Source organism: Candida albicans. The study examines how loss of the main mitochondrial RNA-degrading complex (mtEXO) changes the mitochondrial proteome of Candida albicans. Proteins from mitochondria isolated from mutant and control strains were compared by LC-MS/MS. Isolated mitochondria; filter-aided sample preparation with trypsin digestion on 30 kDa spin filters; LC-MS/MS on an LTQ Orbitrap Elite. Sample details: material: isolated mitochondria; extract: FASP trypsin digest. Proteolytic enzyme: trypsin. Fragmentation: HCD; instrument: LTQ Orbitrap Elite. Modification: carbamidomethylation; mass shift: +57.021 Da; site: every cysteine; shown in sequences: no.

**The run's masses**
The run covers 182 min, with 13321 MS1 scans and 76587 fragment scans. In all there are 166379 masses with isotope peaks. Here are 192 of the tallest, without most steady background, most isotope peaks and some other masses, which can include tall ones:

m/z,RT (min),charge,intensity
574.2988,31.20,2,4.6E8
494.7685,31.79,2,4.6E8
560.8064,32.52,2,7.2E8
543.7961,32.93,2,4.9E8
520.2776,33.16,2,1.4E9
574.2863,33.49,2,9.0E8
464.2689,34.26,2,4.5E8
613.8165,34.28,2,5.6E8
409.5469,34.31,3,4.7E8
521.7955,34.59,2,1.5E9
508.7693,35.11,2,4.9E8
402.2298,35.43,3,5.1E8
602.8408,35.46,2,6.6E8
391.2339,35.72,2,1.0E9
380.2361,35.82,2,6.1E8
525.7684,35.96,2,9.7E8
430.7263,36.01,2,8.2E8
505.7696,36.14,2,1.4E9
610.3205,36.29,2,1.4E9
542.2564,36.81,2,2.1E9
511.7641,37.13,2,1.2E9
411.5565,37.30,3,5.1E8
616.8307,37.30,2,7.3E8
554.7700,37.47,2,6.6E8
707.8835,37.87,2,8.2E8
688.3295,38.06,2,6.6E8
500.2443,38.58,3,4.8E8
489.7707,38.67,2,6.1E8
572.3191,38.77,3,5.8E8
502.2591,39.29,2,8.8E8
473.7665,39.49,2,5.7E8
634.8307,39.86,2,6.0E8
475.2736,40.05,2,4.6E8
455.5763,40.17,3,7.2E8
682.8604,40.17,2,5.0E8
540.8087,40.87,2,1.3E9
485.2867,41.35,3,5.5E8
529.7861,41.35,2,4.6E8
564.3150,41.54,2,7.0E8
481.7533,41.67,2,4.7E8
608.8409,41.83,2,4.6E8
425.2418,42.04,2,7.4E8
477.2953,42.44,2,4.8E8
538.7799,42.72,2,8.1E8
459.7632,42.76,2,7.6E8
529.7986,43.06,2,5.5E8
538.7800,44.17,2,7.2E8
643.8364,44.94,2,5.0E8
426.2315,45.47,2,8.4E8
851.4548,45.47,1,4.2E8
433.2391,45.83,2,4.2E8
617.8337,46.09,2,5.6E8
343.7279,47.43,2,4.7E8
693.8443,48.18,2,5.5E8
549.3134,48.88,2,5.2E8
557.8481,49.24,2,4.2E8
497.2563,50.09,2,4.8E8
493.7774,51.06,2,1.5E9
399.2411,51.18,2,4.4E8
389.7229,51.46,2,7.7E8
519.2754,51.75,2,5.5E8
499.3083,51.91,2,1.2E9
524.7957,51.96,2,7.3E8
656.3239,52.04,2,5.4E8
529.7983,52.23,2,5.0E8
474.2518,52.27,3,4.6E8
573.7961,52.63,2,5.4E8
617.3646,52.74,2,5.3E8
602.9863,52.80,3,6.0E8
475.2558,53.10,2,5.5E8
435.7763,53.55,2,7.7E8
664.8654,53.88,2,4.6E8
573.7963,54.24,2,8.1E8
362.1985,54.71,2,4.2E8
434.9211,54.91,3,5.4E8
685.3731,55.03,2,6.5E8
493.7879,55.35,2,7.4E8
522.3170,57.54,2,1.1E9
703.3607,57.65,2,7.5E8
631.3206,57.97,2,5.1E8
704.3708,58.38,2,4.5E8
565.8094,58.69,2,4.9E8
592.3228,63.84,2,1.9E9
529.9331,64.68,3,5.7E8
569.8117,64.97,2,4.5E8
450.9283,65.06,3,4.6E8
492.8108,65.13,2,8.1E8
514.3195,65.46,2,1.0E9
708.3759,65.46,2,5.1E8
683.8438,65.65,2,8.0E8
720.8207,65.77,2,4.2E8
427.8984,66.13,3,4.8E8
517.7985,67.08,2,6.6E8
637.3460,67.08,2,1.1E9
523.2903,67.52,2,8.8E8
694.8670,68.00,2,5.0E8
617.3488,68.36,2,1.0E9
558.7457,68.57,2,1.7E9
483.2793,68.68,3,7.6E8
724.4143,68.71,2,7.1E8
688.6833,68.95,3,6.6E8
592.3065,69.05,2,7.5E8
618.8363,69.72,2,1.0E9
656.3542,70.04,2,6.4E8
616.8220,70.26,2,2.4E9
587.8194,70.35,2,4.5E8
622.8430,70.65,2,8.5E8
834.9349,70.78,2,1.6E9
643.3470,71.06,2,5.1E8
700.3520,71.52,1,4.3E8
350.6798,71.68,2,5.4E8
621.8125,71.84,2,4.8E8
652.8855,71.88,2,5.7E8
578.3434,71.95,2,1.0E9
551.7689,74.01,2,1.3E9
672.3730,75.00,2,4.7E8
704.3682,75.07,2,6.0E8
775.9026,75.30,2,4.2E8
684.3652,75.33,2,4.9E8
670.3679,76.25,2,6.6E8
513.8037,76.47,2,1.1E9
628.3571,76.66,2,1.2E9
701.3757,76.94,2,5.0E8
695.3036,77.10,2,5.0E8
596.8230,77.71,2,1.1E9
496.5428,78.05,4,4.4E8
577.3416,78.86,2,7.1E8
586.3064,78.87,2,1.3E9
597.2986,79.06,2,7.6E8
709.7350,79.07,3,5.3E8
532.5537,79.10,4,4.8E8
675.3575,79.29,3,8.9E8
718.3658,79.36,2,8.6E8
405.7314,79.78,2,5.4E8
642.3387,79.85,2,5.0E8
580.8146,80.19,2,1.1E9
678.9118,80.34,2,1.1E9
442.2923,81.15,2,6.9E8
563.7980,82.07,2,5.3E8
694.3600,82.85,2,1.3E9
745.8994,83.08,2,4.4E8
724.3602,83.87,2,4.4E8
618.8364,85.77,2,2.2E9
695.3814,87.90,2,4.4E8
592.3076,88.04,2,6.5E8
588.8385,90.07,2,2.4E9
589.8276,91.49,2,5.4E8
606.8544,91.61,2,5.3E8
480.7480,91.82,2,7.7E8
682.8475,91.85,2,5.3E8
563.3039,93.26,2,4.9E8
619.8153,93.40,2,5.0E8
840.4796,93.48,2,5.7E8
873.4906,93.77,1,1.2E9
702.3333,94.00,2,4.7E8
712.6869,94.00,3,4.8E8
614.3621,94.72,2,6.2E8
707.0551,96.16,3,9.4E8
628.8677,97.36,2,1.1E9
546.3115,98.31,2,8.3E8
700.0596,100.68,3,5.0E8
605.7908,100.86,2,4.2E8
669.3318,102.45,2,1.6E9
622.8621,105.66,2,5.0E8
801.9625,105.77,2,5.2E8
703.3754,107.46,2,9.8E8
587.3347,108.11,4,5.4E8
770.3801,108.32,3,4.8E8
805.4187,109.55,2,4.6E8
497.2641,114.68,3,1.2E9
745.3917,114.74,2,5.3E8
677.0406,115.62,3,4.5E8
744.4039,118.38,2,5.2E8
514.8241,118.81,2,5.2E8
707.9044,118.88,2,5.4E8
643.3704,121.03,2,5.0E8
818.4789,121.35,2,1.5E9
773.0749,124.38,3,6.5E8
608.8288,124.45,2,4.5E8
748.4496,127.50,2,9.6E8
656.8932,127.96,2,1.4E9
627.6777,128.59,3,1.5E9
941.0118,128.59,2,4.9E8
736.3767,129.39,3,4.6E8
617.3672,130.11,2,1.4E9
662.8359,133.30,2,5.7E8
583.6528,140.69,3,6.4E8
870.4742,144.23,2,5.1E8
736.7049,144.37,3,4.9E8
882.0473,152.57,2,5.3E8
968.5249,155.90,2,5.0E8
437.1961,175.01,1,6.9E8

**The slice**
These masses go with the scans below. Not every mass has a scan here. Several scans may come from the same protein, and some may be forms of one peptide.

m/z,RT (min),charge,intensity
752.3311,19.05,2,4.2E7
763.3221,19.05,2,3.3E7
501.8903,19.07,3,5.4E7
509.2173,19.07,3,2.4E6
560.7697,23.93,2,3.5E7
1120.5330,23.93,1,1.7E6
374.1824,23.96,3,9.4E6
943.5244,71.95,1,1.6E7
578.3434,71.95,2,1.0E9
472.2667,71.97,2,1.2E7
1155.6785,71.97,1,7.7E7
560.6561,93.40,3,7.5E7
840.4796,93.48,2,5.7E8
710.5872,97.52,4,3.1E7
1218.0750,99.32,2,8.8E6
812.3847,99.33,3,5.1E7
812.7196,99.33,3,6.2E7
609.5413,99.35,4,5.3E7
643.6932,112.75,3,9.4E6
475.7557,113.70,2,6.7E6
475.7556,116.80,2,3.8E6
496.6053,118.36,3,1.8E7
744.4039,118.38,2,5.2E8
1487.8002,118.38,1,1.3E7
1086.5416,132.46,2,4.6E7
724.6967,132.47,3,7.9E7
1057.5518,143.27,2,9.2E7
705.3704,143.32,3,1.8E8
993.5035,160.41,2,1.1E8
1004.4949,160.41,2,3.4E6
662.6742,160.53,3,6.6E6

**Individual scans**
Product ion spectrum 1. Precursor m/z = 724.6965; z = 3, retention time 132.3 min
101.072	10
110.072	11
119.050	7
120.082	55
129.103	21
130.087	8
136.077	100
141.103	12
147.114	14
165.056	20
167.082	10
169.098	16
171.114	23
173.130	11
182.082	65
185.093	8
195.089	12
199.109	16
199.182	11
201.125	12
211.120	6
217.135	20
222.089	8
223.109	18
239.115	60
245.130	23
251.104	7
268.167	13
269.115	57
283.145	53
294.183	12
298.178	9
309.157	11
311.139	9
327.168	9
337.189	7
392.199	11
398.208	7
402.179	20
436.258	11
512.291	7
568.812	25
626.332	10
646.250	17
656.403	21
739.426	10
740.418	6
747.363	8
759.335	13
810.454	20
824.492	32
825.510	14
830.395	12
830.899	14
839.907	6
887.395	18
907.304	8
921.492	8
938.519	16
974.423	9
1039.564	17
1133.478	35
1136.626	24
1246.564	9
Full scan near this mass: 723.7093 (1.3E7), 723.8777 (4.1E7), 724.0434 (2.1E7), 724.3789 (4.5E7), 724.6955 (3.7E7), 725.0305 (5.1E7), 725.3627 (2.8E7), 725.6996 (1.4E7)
Annotation: 182.082 is y1; 269.115 is y2; 239.115 is b2; 402.179 is b3; 646.250 is b5; 759.335 is b6; 887.395 is b7; 974.423 is b8; 747.363 is b12++; 251.104 is y2-H2O; 830.395 is b14-H2O++; 211.120 is a2; 167.082 is internal PS-H2O; 173.130 is internal SL-CO; 185.093 is internal PS; 201.125 is internal SL; 217.135 is internal PF-CO; 245.130 is internal PF; 298.178 is internal PSL; 392.199 is internal PFF; 101.072 is immonium Q; 110.072 is immonium H; 120.082 is immonium F; 136.077 is immonium Y; 830.899 is b14-H2O++ isotope
Leading candidate: THYEDLQSKPFFPSLLSY
ID confidence: 0.99
Source protein: Nucleoside diphosphate kinase (YNK1, Q5AG68)

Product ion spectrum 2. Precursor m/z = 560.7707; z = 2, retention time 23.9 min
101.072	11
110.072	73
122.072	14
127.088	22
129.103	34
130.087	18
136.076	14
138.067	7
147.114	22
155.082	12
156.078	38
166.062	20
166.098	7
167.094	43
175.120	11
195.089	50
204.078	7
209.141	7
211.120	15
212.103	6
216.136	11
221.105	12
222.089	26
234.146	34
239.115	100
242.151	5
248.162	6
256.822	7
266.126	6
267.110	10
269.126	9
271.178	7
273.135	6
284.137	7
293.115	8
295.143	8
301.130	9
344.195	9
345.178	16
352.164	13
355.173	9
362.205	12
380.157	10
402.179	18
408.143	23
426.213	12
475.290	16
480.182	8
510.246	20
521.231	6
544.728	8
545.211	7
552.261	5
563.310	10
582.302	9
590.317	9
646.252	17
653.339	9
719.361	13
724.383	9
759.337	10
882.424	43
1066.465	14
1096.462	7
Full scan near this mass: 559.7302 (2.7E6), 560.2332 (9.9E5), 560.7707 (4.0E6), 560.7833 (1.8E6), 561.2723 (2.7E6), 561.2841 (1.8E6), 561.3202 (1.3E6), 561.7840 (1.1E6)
Relative to scan 1, the neutral mass is about 1051.54 Da lighter. Recurring here: scan 1's b2, b3, b5 and b6.
Annotation: 147.114 is y1; 234.146 is y2; 362.205 is y3; 475.290 is y4; 590.317 is y5; 719.361 is y6; 882.424 is y7; 510.246 is y8++; 239.115 is b2; 402.179 is b3; 646.252 is b5; 759.337 is b6; 129.103 is y1-H2O; 130.087 is y1-NH3; 216.136 is y2-H2O; 344.195 is y3-H2O; 345.178 is y3-NH3; 221.105 is b2-H2O; 211.120 is a2; 552.261 is parent-NH3++; 242.151 is internal LQ; 273.135 is internal HY-CO; 293.115 is internal YE; 301.130 is internal HY; 408.143 is internal YED; 101.072 is immonium Q; 110.072 is immonium H; 136.076 is immonium Y
Leading candidate: THYEDLQSK
ID confidence: 0.99
Source protein: Nucleoside diphosphate kinase (YNK1, Q5AG68)

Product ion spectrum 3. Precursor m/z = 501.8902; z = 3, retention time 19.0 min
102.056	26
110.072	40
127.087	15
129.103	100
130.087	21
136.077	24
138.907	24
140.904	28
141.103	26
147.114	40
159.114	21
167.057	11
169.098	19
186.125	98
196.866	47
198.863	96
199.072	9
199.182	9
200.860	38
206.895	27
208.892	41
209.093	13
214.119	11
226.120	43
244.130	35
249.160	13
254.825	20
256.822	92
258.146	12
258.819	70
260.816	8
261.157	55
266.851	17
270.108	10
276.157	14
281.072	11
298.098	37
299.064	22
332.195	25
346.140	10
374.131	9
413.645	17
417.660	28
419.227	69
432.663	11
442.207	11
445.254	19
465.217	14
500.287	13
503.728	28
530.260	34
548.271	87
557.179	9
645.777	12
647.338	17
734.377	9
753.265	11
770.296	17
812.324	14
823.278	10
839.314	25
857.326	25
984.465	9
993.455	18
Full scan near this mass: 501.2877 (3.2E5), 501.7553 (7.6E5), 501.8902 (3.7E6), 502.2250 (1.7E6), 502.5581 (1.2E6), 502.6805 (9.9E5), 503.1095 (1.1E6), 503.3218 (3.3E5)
Annotation: 147.114 is y1; 261.157 is y2; 332.195 is y3; 419.227 is y4; 548.271 is y5; 647.338 is y6; 734.377 is y7; 993.455 is y10; 645.777 is y12++; 214.119 is b2; 770.296 is b7; 857.326 is b8; 129.103 is y1-H2O; 130.087 is y1-NH3; 244.130 is y2-NH3; 530.260 is y5-H2O; 753.265 is b7-NH3; 839.314 is b8-H2O; 186.125 is a2; 102.056 is immonium E; 110.072 is immonium H
Leading candidate: NVCHGSDSVESANK
ID confidence: 0.99
Source protein: Nucleoside diphosphate kinase (YNK1, Q5AG68)

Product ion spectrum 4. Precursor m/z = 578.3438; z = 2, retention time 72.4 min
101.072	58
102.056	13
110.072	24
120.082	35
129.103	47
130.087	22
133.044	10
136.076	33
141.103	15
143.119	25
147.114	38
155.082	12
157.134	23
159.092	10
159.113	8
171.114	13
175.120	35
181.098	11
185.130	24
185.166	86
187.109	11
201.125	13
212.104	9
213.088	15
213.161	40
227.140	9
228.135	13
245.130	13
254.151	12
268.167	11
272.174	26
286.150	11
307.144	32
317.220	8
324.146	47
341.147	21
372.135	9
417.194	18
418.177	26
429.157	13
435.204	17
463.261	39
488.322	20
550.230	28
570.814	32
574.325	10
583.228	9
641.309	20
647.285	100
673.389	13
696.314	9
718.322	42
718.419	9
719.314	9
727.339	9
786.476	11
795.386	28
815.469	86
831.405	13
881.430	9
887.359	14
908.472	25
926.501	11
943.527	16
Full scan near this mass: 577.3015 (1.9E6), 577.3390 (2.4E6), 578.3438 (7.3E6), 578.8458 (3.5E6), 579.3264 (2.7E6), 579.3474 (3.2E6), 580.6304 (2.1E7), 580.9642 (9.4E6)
Annotation: 175.120 is y1; 488.322 is y4; 718.419 is y6; 815.469 is y7; 943.527 is y8; 213.161 is b2; 926.501 is y8-NH3; 463.261 is y8-H2O++; 185.166 is a2; 101.072 is immonium Q; 102.056 is immonium E
Leading candidate: LVQPTESLLR
ID confidence: 0.99
Source protein: Nucleoside diphosphate kinase (YNK1, Q5AG68)

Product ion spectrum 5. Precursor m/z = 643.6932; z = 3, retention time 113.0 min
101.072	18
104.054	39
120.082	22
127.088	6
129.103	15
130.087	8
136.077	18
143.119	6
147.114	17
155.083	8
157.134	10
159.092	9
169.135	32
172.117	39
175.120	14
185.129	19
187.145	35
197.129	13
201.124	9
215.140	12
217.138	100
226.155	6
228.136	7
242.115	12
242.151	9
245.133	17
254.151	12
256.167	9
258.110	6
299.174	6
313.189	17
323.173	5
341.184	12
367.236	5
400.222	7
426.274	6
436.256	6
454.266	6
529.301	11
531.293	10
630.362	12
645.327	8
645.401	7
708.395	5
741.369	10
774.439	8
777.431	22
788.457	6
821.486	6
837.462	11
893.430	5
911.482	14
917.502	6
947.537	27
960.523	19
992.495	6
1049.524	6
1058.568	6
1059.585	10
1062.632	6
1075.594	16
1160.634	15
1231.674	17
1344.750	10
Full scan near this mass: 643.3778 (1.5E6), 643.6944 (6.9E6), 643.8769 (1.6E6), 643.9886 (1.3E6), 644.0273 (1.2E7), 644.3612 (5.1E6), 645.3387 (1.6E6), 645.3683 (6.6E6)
Annotation: 147.114 is y1; 645.401 is y6; 774.439 is y7; 960.523 is y8; 1059.585 is y9; 1160.634 is y10; 1231.674 is y11; 1344.750 is y12; 245.133 is b2; 129.103 is y1-H2O; 130.087 is y1-NH3; 217.138 is a2; 242.115 is internal SGP; 254.151 is internal GPV; 341.184 is internal SGPV; 367.236 is internal GPVL; 400.222 is internal GKDV; 104.054 is immonium M; 159.092 is immonium W
Leading candidate: MLSGPVLATVWEGKDVVK
ID confidence: 0.99
Source protein: Nucleoside diphosphate kinase (YNK1, Q5AG68)

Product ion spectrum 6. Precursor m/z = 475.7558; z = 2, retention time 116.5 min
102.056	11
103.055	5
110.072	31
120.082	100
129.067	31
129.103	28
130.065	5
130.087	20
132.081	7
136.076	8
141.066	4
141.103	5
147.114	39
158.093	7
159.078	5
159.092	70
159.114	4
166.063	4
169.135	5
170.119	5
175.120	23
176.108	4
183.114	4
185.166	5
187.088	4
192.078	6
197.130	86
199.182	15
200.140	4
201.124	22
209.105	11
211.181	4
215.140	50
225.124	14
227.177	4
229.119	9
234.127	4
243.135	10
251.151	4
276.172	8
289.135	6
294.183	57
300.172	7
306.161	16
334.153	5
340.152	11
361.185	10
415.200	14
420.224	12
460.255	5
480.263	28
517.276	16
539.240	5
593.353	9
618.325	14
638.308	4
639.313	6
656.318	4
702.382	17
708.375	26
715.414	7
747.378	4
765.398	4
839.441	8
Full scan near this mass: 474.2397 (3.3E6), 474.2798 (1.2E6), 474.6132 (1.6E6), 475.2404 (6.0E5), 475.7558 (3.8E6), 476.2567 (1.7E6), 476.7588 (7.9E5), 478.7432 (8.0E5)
Annotation: 147.114 is y1; 294.183 is y2; 480.263 is y3; 593.353 is y4; 708.375 is y5; 243.135 is b2; 129.103 is y1-H2O; 130.087 is y1-NH3; 276.172 is y2-H2O; 225.124 is b2-H2O; 340.152 is b3-H2O; 639.313 is b5-H2O; 102.056 is a1; 215.140 is a2; 201.124 is internal ID-CO; 229.119 is internal ID; 300.172 is internal LW; 415.200 is internal DLW; 120.082 is immonium F; 159.092 is immonium W
Leading candidate: EIDLWFK
ID confidence: 0.99
Source protein: Nucleoside diphosphate kinase (YNK1, Q5AG68)

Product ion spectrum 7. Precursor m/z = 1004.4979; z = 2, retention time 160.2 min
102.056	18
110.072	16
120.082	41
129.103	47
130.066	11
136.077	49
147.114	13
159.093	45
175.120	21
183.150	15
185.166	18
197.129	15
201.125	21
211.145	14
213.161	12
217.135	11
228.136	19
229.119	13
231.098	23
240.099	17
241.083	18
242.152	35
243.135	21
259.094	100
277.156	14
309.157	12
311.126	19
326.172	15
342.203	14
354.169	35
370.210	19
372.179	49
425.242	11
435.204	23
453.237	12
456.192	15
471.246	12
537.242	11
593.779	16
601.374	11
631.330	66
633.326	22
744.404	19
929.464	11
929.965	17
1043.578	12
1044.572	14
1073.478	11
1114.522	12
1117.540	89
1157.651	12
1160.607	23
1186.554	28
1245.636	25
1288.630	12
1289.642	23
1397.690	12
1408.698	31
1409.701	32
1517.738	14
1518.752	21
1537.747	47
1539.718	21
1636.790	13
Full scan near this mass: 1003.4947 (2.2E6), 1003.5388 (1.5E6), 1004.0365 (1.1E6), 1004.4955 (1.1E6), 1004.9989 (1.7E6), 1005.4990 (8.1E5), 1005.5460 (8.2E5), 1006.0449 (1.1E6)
Annotation: 1117.540 is y9; 1245.636 is y10; 1408.698 is y11; 1537.747 is y12; 259.094 is b2; 372.179 is b3; 471.246 is b4; 241.083 is b2-H2O; 354.169 is b3-H2O; 453.237 is b4-H2O; 102.056 is a1; 231.098 is a2; 185.166 is internal LV-CO; 201.125 is internal VE-CO; 213.161 is internal LV; 229.119 is internal VE; 243.135 is internal EL; 277.156 is internal IY; 342.203 is internal ELV; 120.082 is immonium F; 136.077 is immonium Y; 159.093 is immonium W; 1409.701 is y11 isotope
Leading candidate: EELVEYKPALFGWIYE, carrying a sodium ion in place of a proton (+21.982 Da) at an undetermined site
ID confidence: 0.40
Source protein: Nucleoside diphosphate kinase (YNK1, Q5AG68), if the peptide is right

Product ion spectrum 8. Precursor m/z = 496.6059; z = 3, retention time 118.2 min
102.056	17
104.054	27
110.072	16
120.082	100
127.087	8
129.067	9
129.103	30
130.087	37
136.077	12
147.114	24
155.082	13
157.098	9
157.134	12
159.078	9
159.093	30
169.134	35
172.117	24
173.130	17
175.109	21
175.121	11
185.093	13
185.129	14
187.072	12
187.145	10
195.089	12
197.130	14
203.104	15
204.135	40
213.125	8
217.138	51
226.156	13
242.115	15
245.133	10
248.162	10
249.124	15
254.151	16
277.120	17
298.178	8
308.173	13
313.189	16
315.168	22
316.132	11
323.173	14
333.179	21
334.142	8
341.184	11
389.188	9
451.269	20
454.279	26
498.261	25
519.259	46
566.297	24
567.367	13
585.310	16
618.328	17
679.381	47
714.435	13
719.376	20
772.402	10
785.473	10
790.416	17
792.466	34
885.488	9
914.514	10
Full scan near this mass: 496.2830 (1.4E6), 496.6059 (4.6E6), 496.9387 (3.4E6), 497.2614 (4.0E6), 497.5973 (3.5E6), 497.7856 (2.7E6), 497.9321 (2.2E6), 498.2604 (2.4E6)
Relative to scan 5, the neutral mass is about 441.26 Da lighter. The peaks in common include scan 5's b2 and y1. Shifted by that mass: scan 5's y6 to 204.135 (y2 here), y7 to 333.179 (y3 here), y8 to 519.259 (y4 here), y9 to 618.328 (y5 here), y10 to 719.376 (y6 here).
Annotation: 147.114 is y1; 204.135 is y2; 333.179 is y3; 519.259 is y4; 618.328 is y5; 719.376 is y6; 790.416 is y7; 245.133 is b2; 389.188 is b4; 585.310 is b6; 129.103 is y1-H2O; 130.087 is y1-NH3; 315.168 is y3-H2O; 772.402 is y7-H2O; 885.488 is y8-H2O; 217.138 is a2; 242.115 is internal SGP; 254.151 is internal GPV; 341.184 is internal SGPV; 102.056 is immonium E; 104.054 is immonium M; 159.093 is immonium W
Leading candidate: MLSGPVLATVWEGK
ID confidence: 0.99
Source protein: Nucleoside diphosphate kinase (YNK1, Q5AG68)

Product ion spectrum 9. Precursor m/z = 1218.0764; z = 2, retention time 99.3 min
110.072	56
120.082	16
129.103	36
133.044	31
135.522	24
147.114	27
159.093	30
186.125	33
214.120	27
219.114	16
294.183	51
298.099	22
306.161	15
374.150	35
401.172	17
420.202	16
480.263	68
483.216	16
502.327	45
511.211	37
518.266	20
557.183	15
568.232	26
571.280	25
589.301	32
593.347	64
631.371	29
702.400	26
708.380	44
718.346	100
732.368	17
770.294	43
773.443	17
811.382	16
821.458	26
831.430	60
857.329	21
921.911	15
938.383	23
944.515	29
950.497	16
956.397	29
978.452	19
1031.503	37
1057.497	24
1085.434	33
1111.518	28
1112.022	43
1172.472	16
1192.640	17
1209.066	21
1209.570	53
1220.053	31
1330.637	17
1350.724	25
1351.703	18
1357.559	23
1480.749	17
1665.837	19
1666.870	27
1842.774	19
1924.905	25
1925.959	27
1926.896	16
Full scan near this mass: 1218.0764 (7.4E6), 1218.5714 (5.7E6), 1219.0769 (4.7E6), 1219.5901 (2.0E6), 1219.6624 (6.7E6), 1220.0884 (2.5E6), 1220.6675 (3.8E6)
Compared with scan 3, the neutral mass is about 931.49 Da heavier. Shared peaks include that scan's b2, b7, b8 and y1. Shifted by that mass, divided by the ion's charge: scan 3's y2 to 1192.640 (y9 here), y4 to 1350.724 (y11 here), y7 to 1665.837 (y14 here), y12++ to 1111.518 (y19++ here).
Annotation: 147.114 is y1; 294.183 is y2; 480.263 is y3; 593.347 is y4; 708.380 is y5; 821.458 is y6; 950.497 is y7; 1192.640 is y9; 1350.724 is y11; 1665.837 is y14; 1031.503 is y18++; 1111.518 is y19++; 214.120 is b2; 374.150 is b3; 511.211 is b4; 568.232 is b5; 770.294 is b7; 857.329 is b8; 956.397 is b9; 1085.434 is b10; 1172.472 is b11; 1357.559 is b13; 1842.774 is b17; 921.911 is b17++; 978.452 is b18++; 129.103 is y1-H2O; 938.383 is b9-H2O; 186.125 is a2; 483.216 is a4; 1209.066 is parent-H2O++; 1209.570 is parent-NH3++; 298.099 is internal CH; 110.072 is immonium H; 120.082 is immonium F; 133.044 is immonium C(cam); 159.093 is immonium W; 1112.022 is y19++ isotope
Leading candidate: NVCHGSDSVESANKEIDLWFK
ID confidence: 0.99
Source protein: Nucleoside diphosphate kinase (YNK1, Q5AG68)

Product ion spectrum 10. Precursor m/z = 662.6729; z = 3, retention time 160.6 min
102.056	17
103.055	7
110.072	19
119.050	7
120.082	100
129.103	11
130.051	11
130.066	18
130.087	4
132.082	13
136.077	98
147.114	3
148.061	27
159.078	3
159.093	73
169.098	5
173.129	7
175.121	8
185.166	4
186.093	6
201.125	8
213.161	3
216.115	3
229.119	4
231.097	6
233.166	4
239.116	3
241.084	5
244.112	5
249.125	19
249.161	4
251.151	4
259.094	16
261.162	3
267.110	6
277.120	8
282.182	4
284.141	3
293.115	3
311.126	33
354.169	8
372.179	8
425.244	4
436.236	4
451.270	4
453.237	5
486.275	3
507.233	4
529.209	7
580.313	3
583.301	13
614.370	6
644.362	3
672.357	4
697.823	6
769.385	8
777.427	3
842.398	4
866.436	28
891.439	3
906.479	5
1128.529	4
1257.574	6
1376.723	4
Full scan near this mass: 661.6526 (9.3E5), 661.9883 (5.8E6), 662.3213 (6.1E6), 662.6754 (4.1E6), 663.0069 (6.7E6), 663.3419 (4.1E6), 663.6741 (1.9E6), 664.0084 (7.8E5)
Annotation: 148.061 is y1; 311.126 is y2; 259.094 is b2; 372.179 is b3; 1376.723 is b12; 130.051 is y1-H2O; 293.115 is y2-H2O; 241.084 is b2-H2O; 354.169 is b3-H2O; 453.237 is b4-H2O; 102.056 is a1; 231.097 is a2; 169.098 is internal PA; 185.166 is internal LV-CO; 201.125 is internal VE-CO; 213.161 is internal LV; 216.115 is internal GW-CO; 229.119 is internal VE; 233.166 is internal LF-CO; 244.112 is internal GW; 261.162 is internal LF; 282.182 is internal PAL; 486.275 is internal PALFG; 672.357 is internal PALFGW; 120.082 is immonium F; 136.077 is immonium Y; 159.093 is immonium W
Leading candidate: EELVEYKPALFGWIYE
ID confidence: 0.90
Source protein: Nucleoside diphosphate kinase (YNK1, Q5AG68)

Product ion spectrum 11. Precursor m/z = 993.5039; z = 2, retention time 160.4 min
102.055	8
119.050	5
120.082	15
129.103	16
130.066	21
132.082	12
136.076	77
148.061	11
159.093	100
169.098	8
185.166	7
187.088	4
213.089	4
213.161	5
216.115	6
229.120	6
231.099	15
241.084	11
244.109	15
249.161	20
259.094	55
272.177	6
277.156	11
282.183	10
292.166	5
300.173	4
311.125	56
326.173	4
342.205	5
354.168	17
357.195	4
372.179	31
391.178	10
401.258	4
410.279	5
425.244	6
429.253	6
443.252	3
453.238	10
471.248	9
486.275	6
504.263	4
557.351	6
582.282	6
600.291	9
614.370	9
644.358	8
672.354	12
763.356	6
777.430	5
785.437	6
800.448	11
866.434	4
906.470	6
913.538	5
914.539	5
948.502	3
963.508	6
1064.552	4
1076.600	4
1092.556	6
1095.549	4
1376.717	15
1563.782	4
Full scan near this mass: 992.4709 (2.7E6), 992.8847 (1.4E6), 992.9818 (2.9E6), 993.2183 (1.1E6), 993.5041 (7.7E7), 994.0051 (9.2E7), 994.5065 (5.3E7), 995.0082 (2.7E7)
The same neutral mass as scan 10, at another charge and at about the same time. Recurring here: scan 10's b2, b3, b12, y1 and y2.
Annotation: 148.061 is y1; 311.125 is y2; 1095.549 is y9; 259.094 is b2; 372.179 is b3; 471.248 is b4; 600.291 is b5; 763.356 is b6; 1376.717 is b12; 241.084 is b2-H2O; 354.168 is b3-H2O; 453.238 is b4-H2O; 582.282 is b5-H2O; 102.055 is a1; 231.099 is a2; 443.252 is a4; 169.098 is internal PA; 185.166 is internal LV-CO; 213.161 is internal LV; 216.115 is internal GW-CO; 229.120 is internal VE; 244.109 is internal GW; 249.161 is internal IY-CO; 272.177 is internal WI-CO; 277.156 is internal IY; 282.183 is internal PAL; 292.166 is internal YK; 300.173 is internal WI; 342.205 is internal ELV; 357.195 is internal GWI; 391.178 is internal FGW; 410.279 is internal KPAL; 429.253 is internal PALF; 486.275 is internal PALFG; 504.263 is internal LFGW; 672.354 is internal PALFGW; 120.082 is immonium F; 136.076 is immonium Y; 159.093 is immonium W
Leading candidate: EELVEYKPALFGWIYE
ID confidence: 0.99
Source protein: Nucleoside diphosphate kinase (YNK1, Q5AG68)

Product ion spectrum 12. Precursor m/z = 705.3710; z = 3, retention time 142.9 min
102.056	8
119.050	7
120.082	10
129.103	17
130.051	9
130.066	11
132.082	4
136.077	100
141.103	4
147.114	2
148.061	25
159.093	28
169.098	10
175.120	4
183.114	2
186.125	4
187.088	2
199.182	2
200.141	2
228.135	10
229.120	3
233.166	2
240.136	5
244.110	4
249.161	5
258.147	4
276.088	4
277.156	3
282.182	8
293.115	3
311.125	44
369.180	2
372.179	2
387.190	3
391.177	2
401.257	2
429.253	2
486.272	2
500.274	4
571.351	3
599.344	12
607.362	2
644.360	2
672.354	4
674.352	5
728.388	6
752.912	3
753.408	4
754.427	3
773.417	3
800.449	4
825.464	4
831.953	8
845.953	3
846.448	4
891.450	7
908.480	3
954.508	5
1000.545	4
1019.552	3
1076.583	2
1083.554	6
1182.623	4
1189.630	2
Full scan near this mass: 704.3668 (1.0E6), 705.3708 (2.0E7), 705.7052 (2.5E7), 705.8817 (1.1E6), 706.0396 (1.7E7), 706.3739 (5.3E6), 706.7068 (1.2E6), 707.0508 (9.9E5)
Against scan 10, the neutral mass is about 128.09 Da heavier. Shared peaks include that scan's y1 and y2. Shifted by that mass: that scan's b2 to 387.190 (b3 here), b3 to 500.274 (b4 here).
Annotation: 148.061 is y1; 311.125 is y2; 258.147 is b2; 387.190 is b3; 500.274 is b4; 599.344 is b5; 728.388 is b6; 891.450 is b7; 1019.552 is b8; 752.912 is b13++; 845.953 is b14++; 130.051 is y1-H2O; 293.115 is y2-H2O; 240.136 is b2-H2O; 369.180 is b3-H2O; 571.351 is a5; 141.103 is internal PA-CO; 169.098 is internal PA; 229.120 is internal VE; 244.110 is internal GW; 249.161 is internal IY-CO; 277.156 is internal IY; 282.182 is internal PAL; 372.179 is internal EEL; 391.177 is internal FGW; 429.253 is internal PALF; 486.272 is internal PALFG; 672.354 is internal PALFGW; 102.056 is immonium E; 120.082 is immonium F; 136.077 is immonium Y; 159.093 is immonium W; 753.408 is b13++ isotope; 846.448 is b14++ isotope
Leading candidate: KEELVEYKPALFGWIYE
ID confidence: 0.99
Source protein: Nucleoside diphosphate kinase (YNK1, Q5AG68)

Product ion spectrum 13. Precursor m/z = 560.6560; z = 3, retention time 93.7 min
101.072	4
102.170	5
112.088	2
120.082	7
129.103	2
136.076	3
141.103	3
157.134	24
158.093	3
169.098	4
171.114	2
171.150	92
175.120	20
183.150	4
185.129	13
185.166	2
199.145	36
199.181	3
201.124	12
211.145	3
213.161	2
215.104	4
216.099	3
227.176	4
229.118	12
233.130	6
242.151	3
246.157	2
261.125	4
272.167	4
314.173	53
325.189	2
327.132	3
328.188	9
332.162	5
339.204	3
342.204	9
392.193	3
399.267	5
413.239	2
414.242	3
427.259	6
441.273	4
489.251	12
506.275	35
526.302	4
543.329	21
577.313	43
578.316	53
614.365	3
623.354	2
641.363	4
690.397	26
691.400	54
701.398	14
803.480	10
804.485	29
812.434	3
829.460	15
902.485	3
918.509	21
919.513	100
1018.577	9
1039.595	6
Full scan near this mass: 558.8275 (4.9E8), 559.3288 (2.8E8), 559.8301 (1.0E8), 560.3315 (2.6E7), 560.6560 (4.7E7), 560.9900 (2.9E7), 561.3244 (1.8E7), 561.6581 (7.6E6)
Annotation: 175.120 is y1; 543.329 is y5; 272.167 is y5++; 614.365 is y6; 701.398 is y7; 829.460 is y8; 1039.595 is y10; 185.129 is b2; 641.363 is b7; 158.093 is y1-NH3; 526.302 is y5-NH3; 812.434 is y8-NH3; 623.354 is b7-H2O; 157.134 is a2; 242.151 is internal LGA; 325.189 is internal NPL; 339.204 is internal PLQ; 101.072 is immonium Q; 112.088 is immonium R-NH3
Leading candidate: AILGATNPLQSAPGTIR
ID confidence: 0.99
Source protein: Nucleoside diphosphate kinase (YNK1, Q5AG68)

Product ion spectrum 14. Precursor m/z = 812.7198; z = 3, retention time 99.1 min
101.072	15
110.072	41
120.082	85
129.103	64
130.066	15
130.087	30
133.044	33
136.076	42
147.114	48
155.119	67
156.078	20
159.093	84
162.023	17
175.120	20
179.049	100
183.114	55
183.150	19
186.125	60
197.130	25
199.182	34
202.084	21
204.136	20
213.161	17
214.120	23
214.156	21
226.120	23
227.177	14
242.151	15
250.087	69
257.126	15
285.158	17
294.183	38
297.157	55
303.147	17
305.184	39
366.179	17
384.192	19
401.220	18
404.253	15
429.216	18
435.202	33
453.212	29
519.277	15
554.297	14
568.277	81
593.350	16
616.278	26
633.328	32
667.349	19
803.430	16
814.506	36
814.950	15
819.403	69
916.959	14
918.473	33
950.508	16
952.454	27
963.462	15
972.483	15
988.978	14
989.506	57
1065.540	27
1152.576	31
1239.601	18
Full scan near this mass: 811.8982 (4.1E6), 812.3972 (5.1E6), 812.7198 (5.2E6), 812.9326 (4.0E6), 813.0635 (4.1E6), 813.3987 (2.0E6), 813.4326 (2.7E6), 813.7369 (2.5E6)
Annotation: 147.114 is y1; 294.183 is y2; 593.350 is y4; 950.508 is y7; 214.120 is b2; 129.103 is y1-H2O; 130.087 is y1-NH3; 667.349 is y11-NH3++; 186.125 is a2; 401.220 is internal SANK; 110.072 is immonium H; 120.082 is immonium F; 133.044 is immonium C(cam); 159.093 is immonium W
Leading candidate: NVCHGSDSVESANKEIDLWFK at M+1
ID confidence: 0.85
Close rivals: NVCHGSDSVESAN(deam)KEIDLWFK - 0.05
Source protein: Nucleoside diphosphate kinase (YNK1, Q5AG68)

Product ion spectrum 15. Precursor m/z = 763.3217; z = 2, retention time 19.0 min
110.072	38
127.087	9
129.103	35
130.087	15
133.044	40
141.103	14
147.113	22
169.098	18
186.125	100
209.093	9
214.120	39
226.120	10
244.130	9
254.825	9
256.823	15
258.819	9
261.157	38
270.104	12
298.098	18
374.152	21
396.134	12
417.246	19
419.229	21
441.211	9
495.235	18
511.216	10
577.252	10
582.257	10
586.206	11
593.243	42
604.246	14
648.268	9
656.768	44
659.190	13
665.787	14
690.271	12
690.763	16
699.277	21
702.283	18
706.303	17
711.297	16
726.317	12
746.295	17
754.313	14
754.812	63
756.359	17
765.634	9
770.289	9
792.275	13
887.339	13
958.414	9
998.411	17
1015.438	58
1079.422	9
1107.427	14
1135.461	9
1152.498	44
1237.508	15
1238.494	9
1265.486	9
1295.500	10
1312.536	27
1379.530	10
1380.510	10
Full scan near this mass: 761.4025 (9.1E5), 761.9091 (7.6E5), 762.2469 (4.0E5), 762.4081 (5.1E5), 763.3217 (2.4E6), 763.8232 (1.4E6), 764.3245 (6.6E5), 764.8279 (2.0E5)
Against scan 3, the neutral mass is about 21.98 Da heavier. The peaks in common include scan 3's b2, b7, y1, y2 and y4. Moved by the same mass, divided by the ion's charge: that scan's y7 to 756.359, y10 to 1015.438, y12++ to 656.768.
Annotation: 147.113 is y1; 261.157 is y2; 419.229 is y4; 756.359 is y7; 958.414 is y9; 1015.438 is y10; 1152.498 is y11; 1312.536 is y12; 656.768 is y12++; 706.303 is y13++; 214.120 is b2; 374.152 is b3; 511.216 is b4; 770.289 is b7; 1107.427 is b10; 1265.486 is b12; 1379.530 is b13; 690.271 is b13++; 129.103 is y1-H2O; 130.087 is y1-NH3; 244.130 is y2-NH3; 998.411 is y10-NH3; 1135.461 is y11-NH3; 1295.500 is y12-NH3; 186.125 is a2; 1079.422 is a10; 754.313 is parent-H2O++; 754.812 is parent-NH3++; 270.104 is internal CH-CO; 298.098 is internal CH; 110.072 is immonium H; 133.044 is immonium C(cam)
Leading candidate: NVCHGSDSVESANK + a sodium ion in place of a proton (+21.982 Da) (site open)
ID confidence: 0.90
Source protein: Nucleoside diphosphate kinase (YNK1, Q5AG68)

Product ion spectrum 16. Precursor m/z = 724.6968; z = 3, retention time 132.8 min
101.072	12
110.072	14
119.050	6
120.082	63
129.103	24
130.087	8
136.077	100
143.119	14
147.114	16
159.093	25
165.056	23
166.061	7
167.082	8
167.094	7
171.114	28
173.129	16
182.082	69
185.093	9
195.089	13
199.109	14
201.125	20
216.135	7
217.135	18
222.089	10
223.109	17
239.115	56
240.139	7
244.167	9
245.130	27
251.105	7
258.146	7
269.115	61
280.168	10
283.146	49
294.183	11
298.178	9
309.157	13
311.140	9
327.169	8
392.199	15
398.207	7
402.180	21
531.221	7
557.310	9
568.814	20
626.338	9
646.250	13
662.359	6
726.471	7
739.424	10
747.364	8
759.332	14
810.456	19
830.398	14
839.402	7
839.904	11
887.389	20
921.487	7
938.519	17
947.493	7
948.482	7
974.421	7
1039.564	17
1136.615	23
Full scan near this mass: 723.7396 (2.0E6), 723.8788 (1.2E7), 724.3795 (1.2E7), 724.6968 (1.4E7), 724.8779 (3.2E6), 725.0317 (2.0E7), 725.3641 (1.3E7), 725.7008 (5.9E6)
Same precursor as scan 1. The peaks in common include scan 1's b3, b5, b6, b7, b8, b12++, y1 and y2.
Annotation: 182.082 is y1; 269.115 is y2; 239.115 is b2; 402.180 is b3; 531.221 is b4; 646.250 is b5; 759.332 is b6; 887.389 is b7; 974.421 is b8; 747.364 is b12++; 839.402 is b14++; 251.105 is y2-H2O; 830.398 is b14-H2O++; 167.082 is internal PS-H2O; 173.129 is internal SL-CO; 185.093 is internal PS; 201.125 is internal SL; 216.135 is internal SK; 217.135 is internal PF-CO; 245.130 is internal PF; 280.168 is internal PSL-H2O; 298.178 is internal PSL; 392.199 is internal PFF; 101.072 is immonium Q; 110.072 is immonium H; 120.082 is immonium F; 136.077 is immonium Y; 839.904 is b14++ isotope
Leading candidate: THYEDLQSKPFFPSLLSY
ID confidence: 0.99
Source protein: Nucleoside diphosphate kinase (YNK1, Q5AG68)

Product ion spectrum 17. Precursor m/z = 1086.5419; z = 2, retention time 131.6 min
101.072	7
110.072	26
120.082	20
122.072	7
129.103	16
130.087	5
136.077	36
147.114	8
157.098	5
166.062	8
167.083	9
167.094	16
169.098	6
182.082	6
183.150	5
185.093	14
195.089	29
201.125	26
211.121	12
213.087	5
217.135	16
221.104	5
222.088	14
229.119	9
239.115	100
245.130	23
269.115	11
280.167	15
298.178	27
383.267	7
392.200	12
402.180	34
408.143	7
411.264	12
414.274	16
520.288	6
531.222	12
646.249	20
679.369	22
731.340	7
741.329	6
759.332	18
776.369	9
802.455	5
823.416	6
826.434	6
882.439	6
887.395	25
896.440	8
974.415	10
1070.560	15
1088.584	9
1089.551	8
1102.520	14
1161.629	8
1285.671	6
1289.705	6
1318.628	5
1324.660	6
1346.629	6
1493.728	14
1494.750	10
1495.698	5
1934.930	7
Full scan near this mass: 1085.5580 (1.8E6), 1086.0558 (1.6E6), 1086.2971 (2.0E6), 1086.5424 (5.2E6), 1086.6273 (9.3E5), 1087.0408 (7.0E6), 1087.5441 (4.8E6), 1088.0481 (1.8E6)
The same neutral mass as scan 16, in a different charge state. Recurring here: that scan's b3, b4, b5, b6, b7, b8, y1 and y2.
Annotation: 182.082 is y1; 269.115 is y2; 679.369 is y6; 826.434 is y7; 1070.560 is y9; 239.115 is b2; 402.180 is b3; 531.222 is b4; 646.249 is b5; 759.332 is b6; 887.395 is b7; 974.415 is b8; 1102.520 is b9; 1346.629 is b11; 1493.728 is b12; 221.104 is b2-H2O; 741.329 is b6-H2O; 211.121 is a2; 731.340 is a6; 157.098 is internal PS-CO; 167.083 is internal PS-H2O; 185.093 is internal PS; 201.125 is internal SL; 217.135 is internal PF-CO; 229.119 is internal DL; 245.130 is internal PF; 280.167 is internal PSL-H2O; 298.178 is internal PSL; 392.200 is internal PFF; 408.143 is internal YED; 411.264 is internal PSLL; 101.072 is immonium Q; 110.072 is immonium H; 120.082 is immonium F; 136.077 is immonium Y
Leading candidate: THYEDLQSKPFFPSLLSY
ID confidence: 0.99
Source protein: Nucleoside diphosphate kinase (YNK1, Q5AG68)

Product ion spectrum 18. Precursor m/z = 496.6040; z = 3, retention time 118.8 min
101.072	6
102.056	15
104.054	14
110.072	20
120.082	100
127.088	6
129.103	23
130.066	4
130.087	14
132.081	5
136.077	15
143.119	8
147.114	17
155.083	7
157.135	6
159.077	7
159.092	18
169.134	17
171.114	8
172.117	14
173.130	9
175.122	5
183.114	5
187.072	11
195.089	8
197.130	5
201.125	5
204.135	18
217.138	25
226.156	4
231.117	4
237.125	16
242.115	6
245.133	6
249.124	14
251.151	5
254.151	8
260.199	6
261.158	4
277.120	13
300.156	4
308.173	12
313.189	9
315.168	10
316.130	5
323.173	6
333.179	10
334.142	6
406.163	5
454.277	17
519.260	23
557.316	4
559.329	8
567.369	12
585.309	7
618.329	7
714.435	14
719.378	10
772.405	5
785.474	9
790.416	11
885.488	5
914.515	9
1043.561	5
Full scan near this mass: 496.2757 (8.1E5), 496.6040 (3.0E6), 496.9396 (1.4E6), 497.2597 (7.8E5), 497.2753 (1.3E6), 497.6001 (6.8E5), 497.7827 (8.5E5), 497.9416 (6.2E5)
The same precursor as scan 8. The peaks in common include that scan's b6, y1, y2, y3, y4, y5, y6 and y7.
Annotation: 147.114 is y1; 204.135 is y2; 333.179 is y3; 519.260 is y4; 618.329 is y5; 719.378 is y6; 790.416 is y7; 245.133 is b2; 585.309 is b6; 129.103 is y1-H2O; 130.087 is y1-NH3; 315.168 is y3-H2O; 772.405 is y7-H2O; 885.488 is y8-H2O; 217.138 is a2; 557.316 is a6; 242.115 is internal SGP; 254.151 is internal GPV; 102.056 is immonium E; 104.054 is immonium M; 159.092 is immonium W
Leading candidate: MLSGPVLATVWEGK
ID confidence: 0.99
Source protein: Nucleoside diphosphate kinase (YNK1, Q5AG68)

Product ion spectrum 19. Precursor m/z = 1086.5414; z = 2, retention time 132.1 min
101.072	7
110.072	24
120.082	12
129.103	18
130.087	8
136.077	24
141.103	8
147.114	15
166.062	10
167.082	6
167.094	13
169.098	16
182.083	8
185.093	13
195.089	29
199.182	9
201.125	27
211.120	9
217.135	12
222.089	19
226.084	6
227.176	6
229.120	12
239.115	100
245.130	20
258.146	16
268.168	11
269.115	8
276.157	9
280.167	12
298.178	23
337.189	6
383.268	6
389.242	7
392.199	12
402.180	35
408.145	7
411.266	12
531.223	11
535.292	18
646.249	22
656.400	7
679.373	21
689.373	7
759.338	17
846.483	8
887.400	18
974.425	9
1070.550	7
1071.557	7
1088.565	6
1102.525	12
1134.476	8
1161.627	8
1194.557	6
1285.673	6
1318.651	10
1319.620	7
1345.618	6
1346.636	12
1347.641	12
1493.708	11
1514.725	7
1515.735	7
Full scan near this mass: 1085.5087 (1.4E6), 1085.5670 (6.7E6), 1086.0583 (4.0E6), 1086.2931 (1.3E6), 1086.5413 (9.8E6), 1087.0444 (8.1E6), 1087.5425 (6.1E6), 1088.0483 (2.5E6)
Same neutral mass as scan 16, at another charge. Recurring here: scan 16's b3, b4, b5, b6, b7, b8, y1 and y2.
Annotation: 182.083 is y1; 269.115 is y2; 679.373 is y6; 1070.550 is y9; 1285.673 is y11; 239.115 is b2; 402.180 is b3; 531.223 is b4; 646.249 is b5; 759.338 is b6; 887.400 is b7; 974.425 is b8; 1102.525 is b9; 1346.636 is b11; 1493.708 is b12; 211.120 is a2; 1318.651 is a11; 167.082 is internal PS-H2O; 185.093 is internal PS; 199.182 is internal LL-CO; 201.125 is internal SL; 217.135 is internal PF-CO; 227.176 is internal LL; 229.120 is internal DL; 245.130 is internal PF; 280.167 is internal PSL-H2O; 298.178 is internal PSL; 392.199 is internal PFF; 408.145 is internal YED; 411.266 is internal PSLL; 689.373 is internal PFFPSL; 101.072 is immonium Q; 110.072 is immonium H; 120.082 is immonium F; 136.077 is immonium Y; 1071.557 is y9 isotope; 1347.641 is b11 isotope
Leading candidate: THYEDLQSKPFFPSLLSY
ID confidence: 0.99
Source protein: Nucleoside diphosphate kinase (YNK1, Q5AG68)

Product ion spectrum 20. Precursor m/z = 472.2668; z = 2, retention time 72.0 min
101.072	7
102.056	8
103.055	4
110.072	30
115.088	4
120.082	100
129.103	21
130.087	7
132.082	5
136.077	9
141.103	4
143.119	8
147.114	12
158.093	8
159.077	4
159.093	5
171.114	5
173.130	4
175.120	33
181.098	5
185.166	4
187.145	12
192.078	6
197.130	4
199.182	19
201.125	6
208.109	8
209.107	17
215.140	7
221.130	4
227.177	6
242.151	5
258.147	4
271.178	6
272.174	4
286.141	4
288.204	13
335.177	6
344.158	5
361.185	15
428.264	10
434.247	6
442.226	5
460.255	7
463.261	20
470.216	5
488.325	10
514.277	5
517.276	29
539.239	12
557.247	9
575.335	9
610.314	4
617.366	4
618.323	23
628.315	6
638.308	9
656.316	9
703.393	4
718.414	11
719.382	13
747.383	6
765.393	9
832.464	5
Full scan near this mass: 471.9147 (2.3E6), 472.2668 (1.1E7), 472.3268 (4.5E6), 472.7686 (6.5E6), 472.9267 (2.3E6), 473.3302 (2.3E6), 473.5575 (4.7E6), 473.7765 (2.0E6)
Against scan 4, this peptide measures about 212.15 Da lighter. The two peak together, so the shorter may have broken off the longer in the ion source. Recurring here: scan 4's y1, y4 and y6.
Annotation: 175.120 is y1; 288.204 is y2; 488.325 is y4; 617.366 is y5; 718.414 is y6; 158.093 is y1-NH3; 271.178 is y2-NH3; 208.109 is b2-H2O; 101.072 is a1; 463.261 is parent-H2O++; 102.056 is immonium E
Leading candidate: QPTESLLR
ID confidence: 0.99
Source protein: Nucleoside diphosphate kinase (YNK1, Q5AG68)

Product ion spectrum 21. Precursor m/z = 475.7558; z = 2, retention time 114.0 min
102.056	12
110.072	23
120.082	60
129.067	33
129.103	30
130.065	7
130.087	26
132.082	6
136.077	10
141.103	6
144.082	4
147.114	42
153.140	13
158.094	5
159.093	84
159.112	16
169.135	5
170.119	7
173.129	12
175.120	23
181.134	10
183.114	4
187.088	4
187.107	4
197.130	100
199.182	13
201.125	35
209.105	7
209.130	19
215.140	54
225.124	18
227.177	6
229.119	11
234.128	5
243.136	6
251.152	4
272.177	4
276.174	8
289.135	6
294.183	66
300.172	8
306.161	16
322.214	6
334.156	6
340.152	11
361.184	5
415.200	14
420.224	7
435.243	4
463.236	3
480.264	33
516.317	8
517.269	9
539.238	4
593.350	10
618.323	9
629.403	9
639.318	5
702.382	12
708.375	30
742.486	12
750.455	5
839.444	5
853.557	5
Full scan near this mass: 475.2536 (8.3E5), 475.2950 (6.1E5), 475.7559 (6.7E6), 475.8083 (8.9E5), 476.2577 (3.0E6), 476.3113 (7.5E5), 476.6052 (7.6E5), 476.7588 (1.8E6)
The same precursor as scan 6, but 3 min earlier. Shared peaks include that scan's b2, y1, y2, y3, y4 and y5.
Annotation: 147.114 is y1; 294.183 is y2; 480.264 is y3; 593.350 is y4; 708.375 is y5; 243.136 is b2; 129.103 is y1-H2O; 130.087 is y1-NH3; 276.174 is y2-H2O; 463.236 is y3-NH3; 225.124 is b2-H2O; 340.152 is b3-H2O; 639.318 is b5-H2O; 102.056 is a1; 215.140 is a2; 201.125 is internal ID-CO; 229.119 is internal ID; 272.177 is internal LW-CO; 300.172 is internal LW; 306.161 is internal WF-CO; 334.156 is internal WF; 415.200 is internal DLW; 120.082 is immonium F; 159.093 is immonium W
Leading candidate: EIDLWFK
ID confidence: 0.99
Source protein: Nucleoside diphosphate kinase (YNK1, Q5AG68)

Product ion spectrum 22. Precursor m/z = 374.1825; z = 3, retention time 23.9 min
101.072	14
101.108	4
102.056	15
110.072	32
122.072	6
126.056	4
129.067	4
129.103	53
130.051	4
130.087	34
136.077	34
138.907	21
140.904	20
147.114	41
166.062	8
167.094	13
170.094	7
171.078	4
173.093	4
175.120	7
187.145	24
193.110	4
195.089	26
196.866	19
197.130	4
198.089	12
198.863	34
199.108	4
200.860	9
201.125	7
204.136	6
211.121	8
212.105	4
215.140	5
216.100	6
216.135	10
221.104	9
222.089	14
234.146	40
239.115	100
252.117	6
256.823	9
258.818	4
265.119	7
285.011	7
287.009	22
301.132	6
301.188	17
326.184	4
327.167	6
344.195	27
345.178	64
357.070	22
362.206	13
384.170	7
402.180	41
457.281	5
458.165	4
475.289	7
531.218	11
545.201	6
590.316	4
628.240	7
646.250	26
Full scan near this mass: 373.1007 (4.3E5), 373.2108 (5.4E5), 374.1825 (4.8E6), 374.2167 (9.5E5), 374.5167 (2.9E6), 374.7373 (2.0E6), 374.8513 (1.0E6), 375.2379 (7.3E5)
Same neutral mass as scan 2, in a different charge state and at about the same time. The peaks in common include that scan's b2, b3, b5, y1, y2, y3, y4 and y5.
Annotation: 147.114 is y1; 234.146 is y2; 362.206 is y3; 475.289 is y4; 590.316 is y5; 239.115 is b2; 402.180 is b3; 531.218 is b4; 646.250 is b5; 129.103 is y1-H2O; 130.087 is y1-NH3; 216.135 is y2-H2O; 344.195 is y3-H2O; 345.178 is y3-NH3; 173.093 is y3-NH3++; 457.281 is y4-H2O; 221.104 is b2-H2O; 384.170 is b3-H2O; 628.240 is b5-H2O; 211.121 is a2; 198.089 is internal QS-H2O; 216.100 is internal QS; 301.132 is internal HY; 545.201 is internal HYED; 101.072 is immonium Q; 101.108 is immonium K; 102.056 is immonium E; 110.072 is immonium H; 136.077 is immonium Y
Leading candidate: THYEDLQSK
ID confidence: 0.99
Source protein: Nucleoside diphosphate kinase (YNK1, Q5AG68)

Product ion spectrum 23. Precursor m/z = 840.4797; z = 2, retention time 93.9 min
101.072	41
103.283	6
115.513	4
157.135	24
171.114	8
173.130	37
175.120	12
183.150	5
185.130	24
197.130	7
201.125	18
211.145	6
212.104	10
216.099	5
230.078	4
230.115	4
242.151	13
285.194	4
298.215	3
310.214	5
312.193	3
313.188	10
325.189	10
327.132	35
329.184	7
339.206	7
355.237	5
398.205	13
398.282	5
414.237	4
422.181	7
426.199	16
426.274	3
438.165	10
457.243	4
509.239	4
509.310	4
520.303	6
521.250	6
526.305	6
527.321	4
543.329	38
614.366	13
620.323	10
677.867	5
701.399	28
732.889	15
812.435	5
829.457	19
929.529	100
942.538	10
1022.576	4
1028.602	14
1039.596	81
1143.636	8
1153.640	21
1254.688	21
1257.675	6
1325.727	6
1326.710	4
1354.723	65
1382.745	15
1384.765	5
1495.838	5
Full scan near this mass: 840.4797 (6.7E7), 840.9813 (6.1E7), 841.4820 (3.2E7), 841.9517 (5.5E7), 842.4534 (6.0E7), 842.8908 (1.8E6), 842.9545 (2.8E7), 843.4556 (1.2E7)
Same neutral mass as scan 13, at another charge and at about the same time. Shared peaks include scan 13's b2, y1, y5, y6, y7, y8 and y10.
Annotation: 175.120 is y1; 543.329 is y5; 614.366 is y6; 701.399 is y7; 829.457 is y8; 942.538 is y9; 1039.596 is y10; 520.303 is y10++; 1153.640 is y11; 1254.688 is y12; 1325.727 is y13; 1382.745 is y14; 1495.838 is y15; 185.130 is b2; 298.215 is b3; 355.237 is b4; 426.274 is b5; 527.321 is b6; 526.305 is y5-NH3; 812.435 is y8-NH3; 1022.576 is y10-NH3; 509.310 is b6-H2O; 157.135 is a2; 398.282 is a5; 212.104 is internal GAT-H2O; 230.115 is internal GAT; 242.151 is internal LGA; 325.189 is internal NPL; 329.184 is internal LQS; 339.206 is internal PLQ; 101.072 is immonium Q
Leading candidate: AILGATNPLQSAPGTIR
ID confidence: 0.99
Source protein: Nucleoside diphosphate kinase (YNK1, Q5AG68)

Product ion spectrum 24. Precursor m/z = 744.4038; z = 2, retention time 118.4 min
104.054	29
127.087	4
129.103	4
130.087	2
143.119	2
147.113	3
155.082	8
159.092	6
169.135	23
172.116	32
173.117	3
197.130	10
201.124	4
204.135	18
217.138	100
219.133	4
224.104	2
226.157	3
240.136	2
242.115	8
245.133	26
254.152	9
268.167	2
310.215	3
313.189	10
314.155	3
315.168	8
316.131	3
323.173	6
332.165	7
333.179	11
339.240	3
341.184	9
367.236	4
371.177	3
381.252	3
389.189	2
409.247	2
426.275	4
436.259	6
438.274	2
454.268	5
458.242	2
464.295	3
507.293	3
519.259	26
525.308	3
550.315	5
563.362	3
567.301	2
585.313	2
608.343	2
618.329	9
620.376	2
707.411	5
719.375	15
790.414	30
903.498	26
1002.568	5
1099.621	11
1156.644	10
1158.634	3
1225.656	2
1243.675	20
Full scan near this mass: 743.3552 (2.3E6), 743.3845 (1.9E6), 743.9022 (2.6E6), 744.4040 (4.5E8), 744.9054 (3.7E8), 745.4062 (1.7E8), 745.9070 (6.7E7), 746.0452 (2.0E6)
The same neutral mass as scan 8, at another charge and at about the same time. Recurring here: that scan's b6, y1, y2, y3, y4, y5, y6 and y7.
Annotation: 147.113 is y1; 204.135 is y2; 333.179 is y3; 519.259 is y4; 618.329 is y5; 719.375 is y6; 790.414 is y7; 903.498 is y8; 1002.568 is y9; 1099.621 is y10; 550.315 is y10++; 1156.644 is y11; 1243.675 is y12; 245.133 is b2; 332.165 is b3; 389.189 is b4; 585.313 is b6; 129.103 is y1-H2O; 130.087 is y1-NH3; 315.168 is y3-H2O; 1225.656 is y12-H2O; 314.155 is b3-H2O; 371.177 is b4-H2O; 567.301 is b6-H2O; 217.138 is a2; 127.087 is internal GP-CO; 155.082 is internal GP; 169.135 is internal PV-CO; 197.130 is internal PV; 201.124 is internal LS; 224.104 is internal SGP-H2O; 242.115 is internal SGP; 254.152 is internal GPV; 310.215 is internal PVL; 316.131 is internal WE; 341.184 is internal SGPV; 367.236 is internal GPVL; 381.252 is internal PVLA; 458.242 is internal ATVW; 104.054 is immonium M; 159.092 is immonium W
Leading candidate: MLSGPVLATVWEGK
ID confidence: 0.99
Source protein: Nucleoside diphosphate kinase (YNK1, Q5AG68)

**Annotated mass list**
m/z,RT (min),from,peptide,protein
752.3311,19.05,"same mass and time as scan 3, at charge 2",NVCHGSDSVESANK,YNK1
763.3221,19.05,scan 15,NVCHGSDSVESANK with a sodium ion in place of a proton (+21.982 Da); the site is not settled,YNK1
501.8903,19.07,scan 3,NVCHGSDSVESANK,YNK1
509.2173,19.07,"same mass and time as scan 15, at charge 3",NVCHGSDSVESANK with a sodium ion in place of a proton (+21.982 Da); the site is not settled,YNK1
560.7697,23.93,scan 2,THYEDLQSK,YNK1
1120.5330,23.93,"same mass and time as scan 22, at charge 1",THYEDLQSK,YNK1
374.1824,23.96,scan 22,THYEDLQSK,YNK1
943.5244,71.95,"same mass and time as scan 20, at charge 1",QPTESLLR,YNK1
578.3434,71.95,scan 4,LVQPTESLLR,YNK1
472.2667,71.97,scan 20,QPTESLLR,YNK1
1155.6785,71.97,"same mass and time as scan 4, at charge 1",LVQPTESLLR,YNK1
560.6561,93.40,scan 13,AILGATNPLQSAPGTIR,YNK1
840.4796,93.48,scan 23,AILGATNPLQSAPGTIR,YNK1
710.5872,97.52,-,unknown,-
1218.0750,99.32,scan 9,NVCHGSDSVESANKEIDLWFK,YNK1
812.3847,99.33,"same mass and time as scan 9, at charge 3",NVCHGSDSVESANKEIDLWFK,YNK1
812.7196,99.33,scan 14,NVCHGSDSVESANKEIDLWFK at M+1,YNK1
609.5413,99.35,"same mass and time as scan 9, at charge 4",NVCHGSDSVESANKEIDLWFK,YNK1
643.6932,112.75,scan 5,MLSGPVLATVWEGKDVVK,YNK1
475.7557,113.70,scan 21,EIDLWFK,YNK1
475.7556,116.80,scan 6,EIDLWFK,YNK1
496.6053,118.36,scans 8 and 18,MLSGPVLATVWEGK,YNK1
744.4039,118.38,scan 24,MLSGPVLATVWEGK,YNK1
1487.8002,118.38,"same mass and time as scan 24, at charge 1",MLSGPVLATVWEGK,YNK1
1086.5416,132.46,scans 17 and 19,THYEDLQSKPFFPSLLSY,YNK1
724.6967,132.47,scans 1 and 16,THYEDLQSKPFFPSLLSY,YNK1
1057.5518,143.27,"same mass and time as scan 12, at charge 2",KEELVEYKPALFGWIYE,YNK1
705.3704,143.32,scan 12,KEELVEYKPALFGWIYE,YNK1
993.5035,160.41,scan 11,EELVEYKPALFGWIYE,YNK1
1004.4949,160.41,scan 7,EELVEYKPALFGWIYE + a sodium ion in place of a proton (+21.982 Da) (site open) (only a guess),"YNK1, if the peptide is right"
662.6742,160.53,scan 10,EELVEYKPALFGWIYE,YNK1

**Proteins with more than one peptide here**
- Scans 1, 2, 3, 4, 5, 6, 8, 9, 10, 11, 12, 13, 14, 15, 16, 17, 18, 19, 20, 21, 22, 23 and 24: 12 peptides of Nucleoside diphosphate kinase (YNK1, Q5AG68). These scans cover residues 39-84, 88-104 and 114-151 of its 151 residues. Scan 7 may belong here too.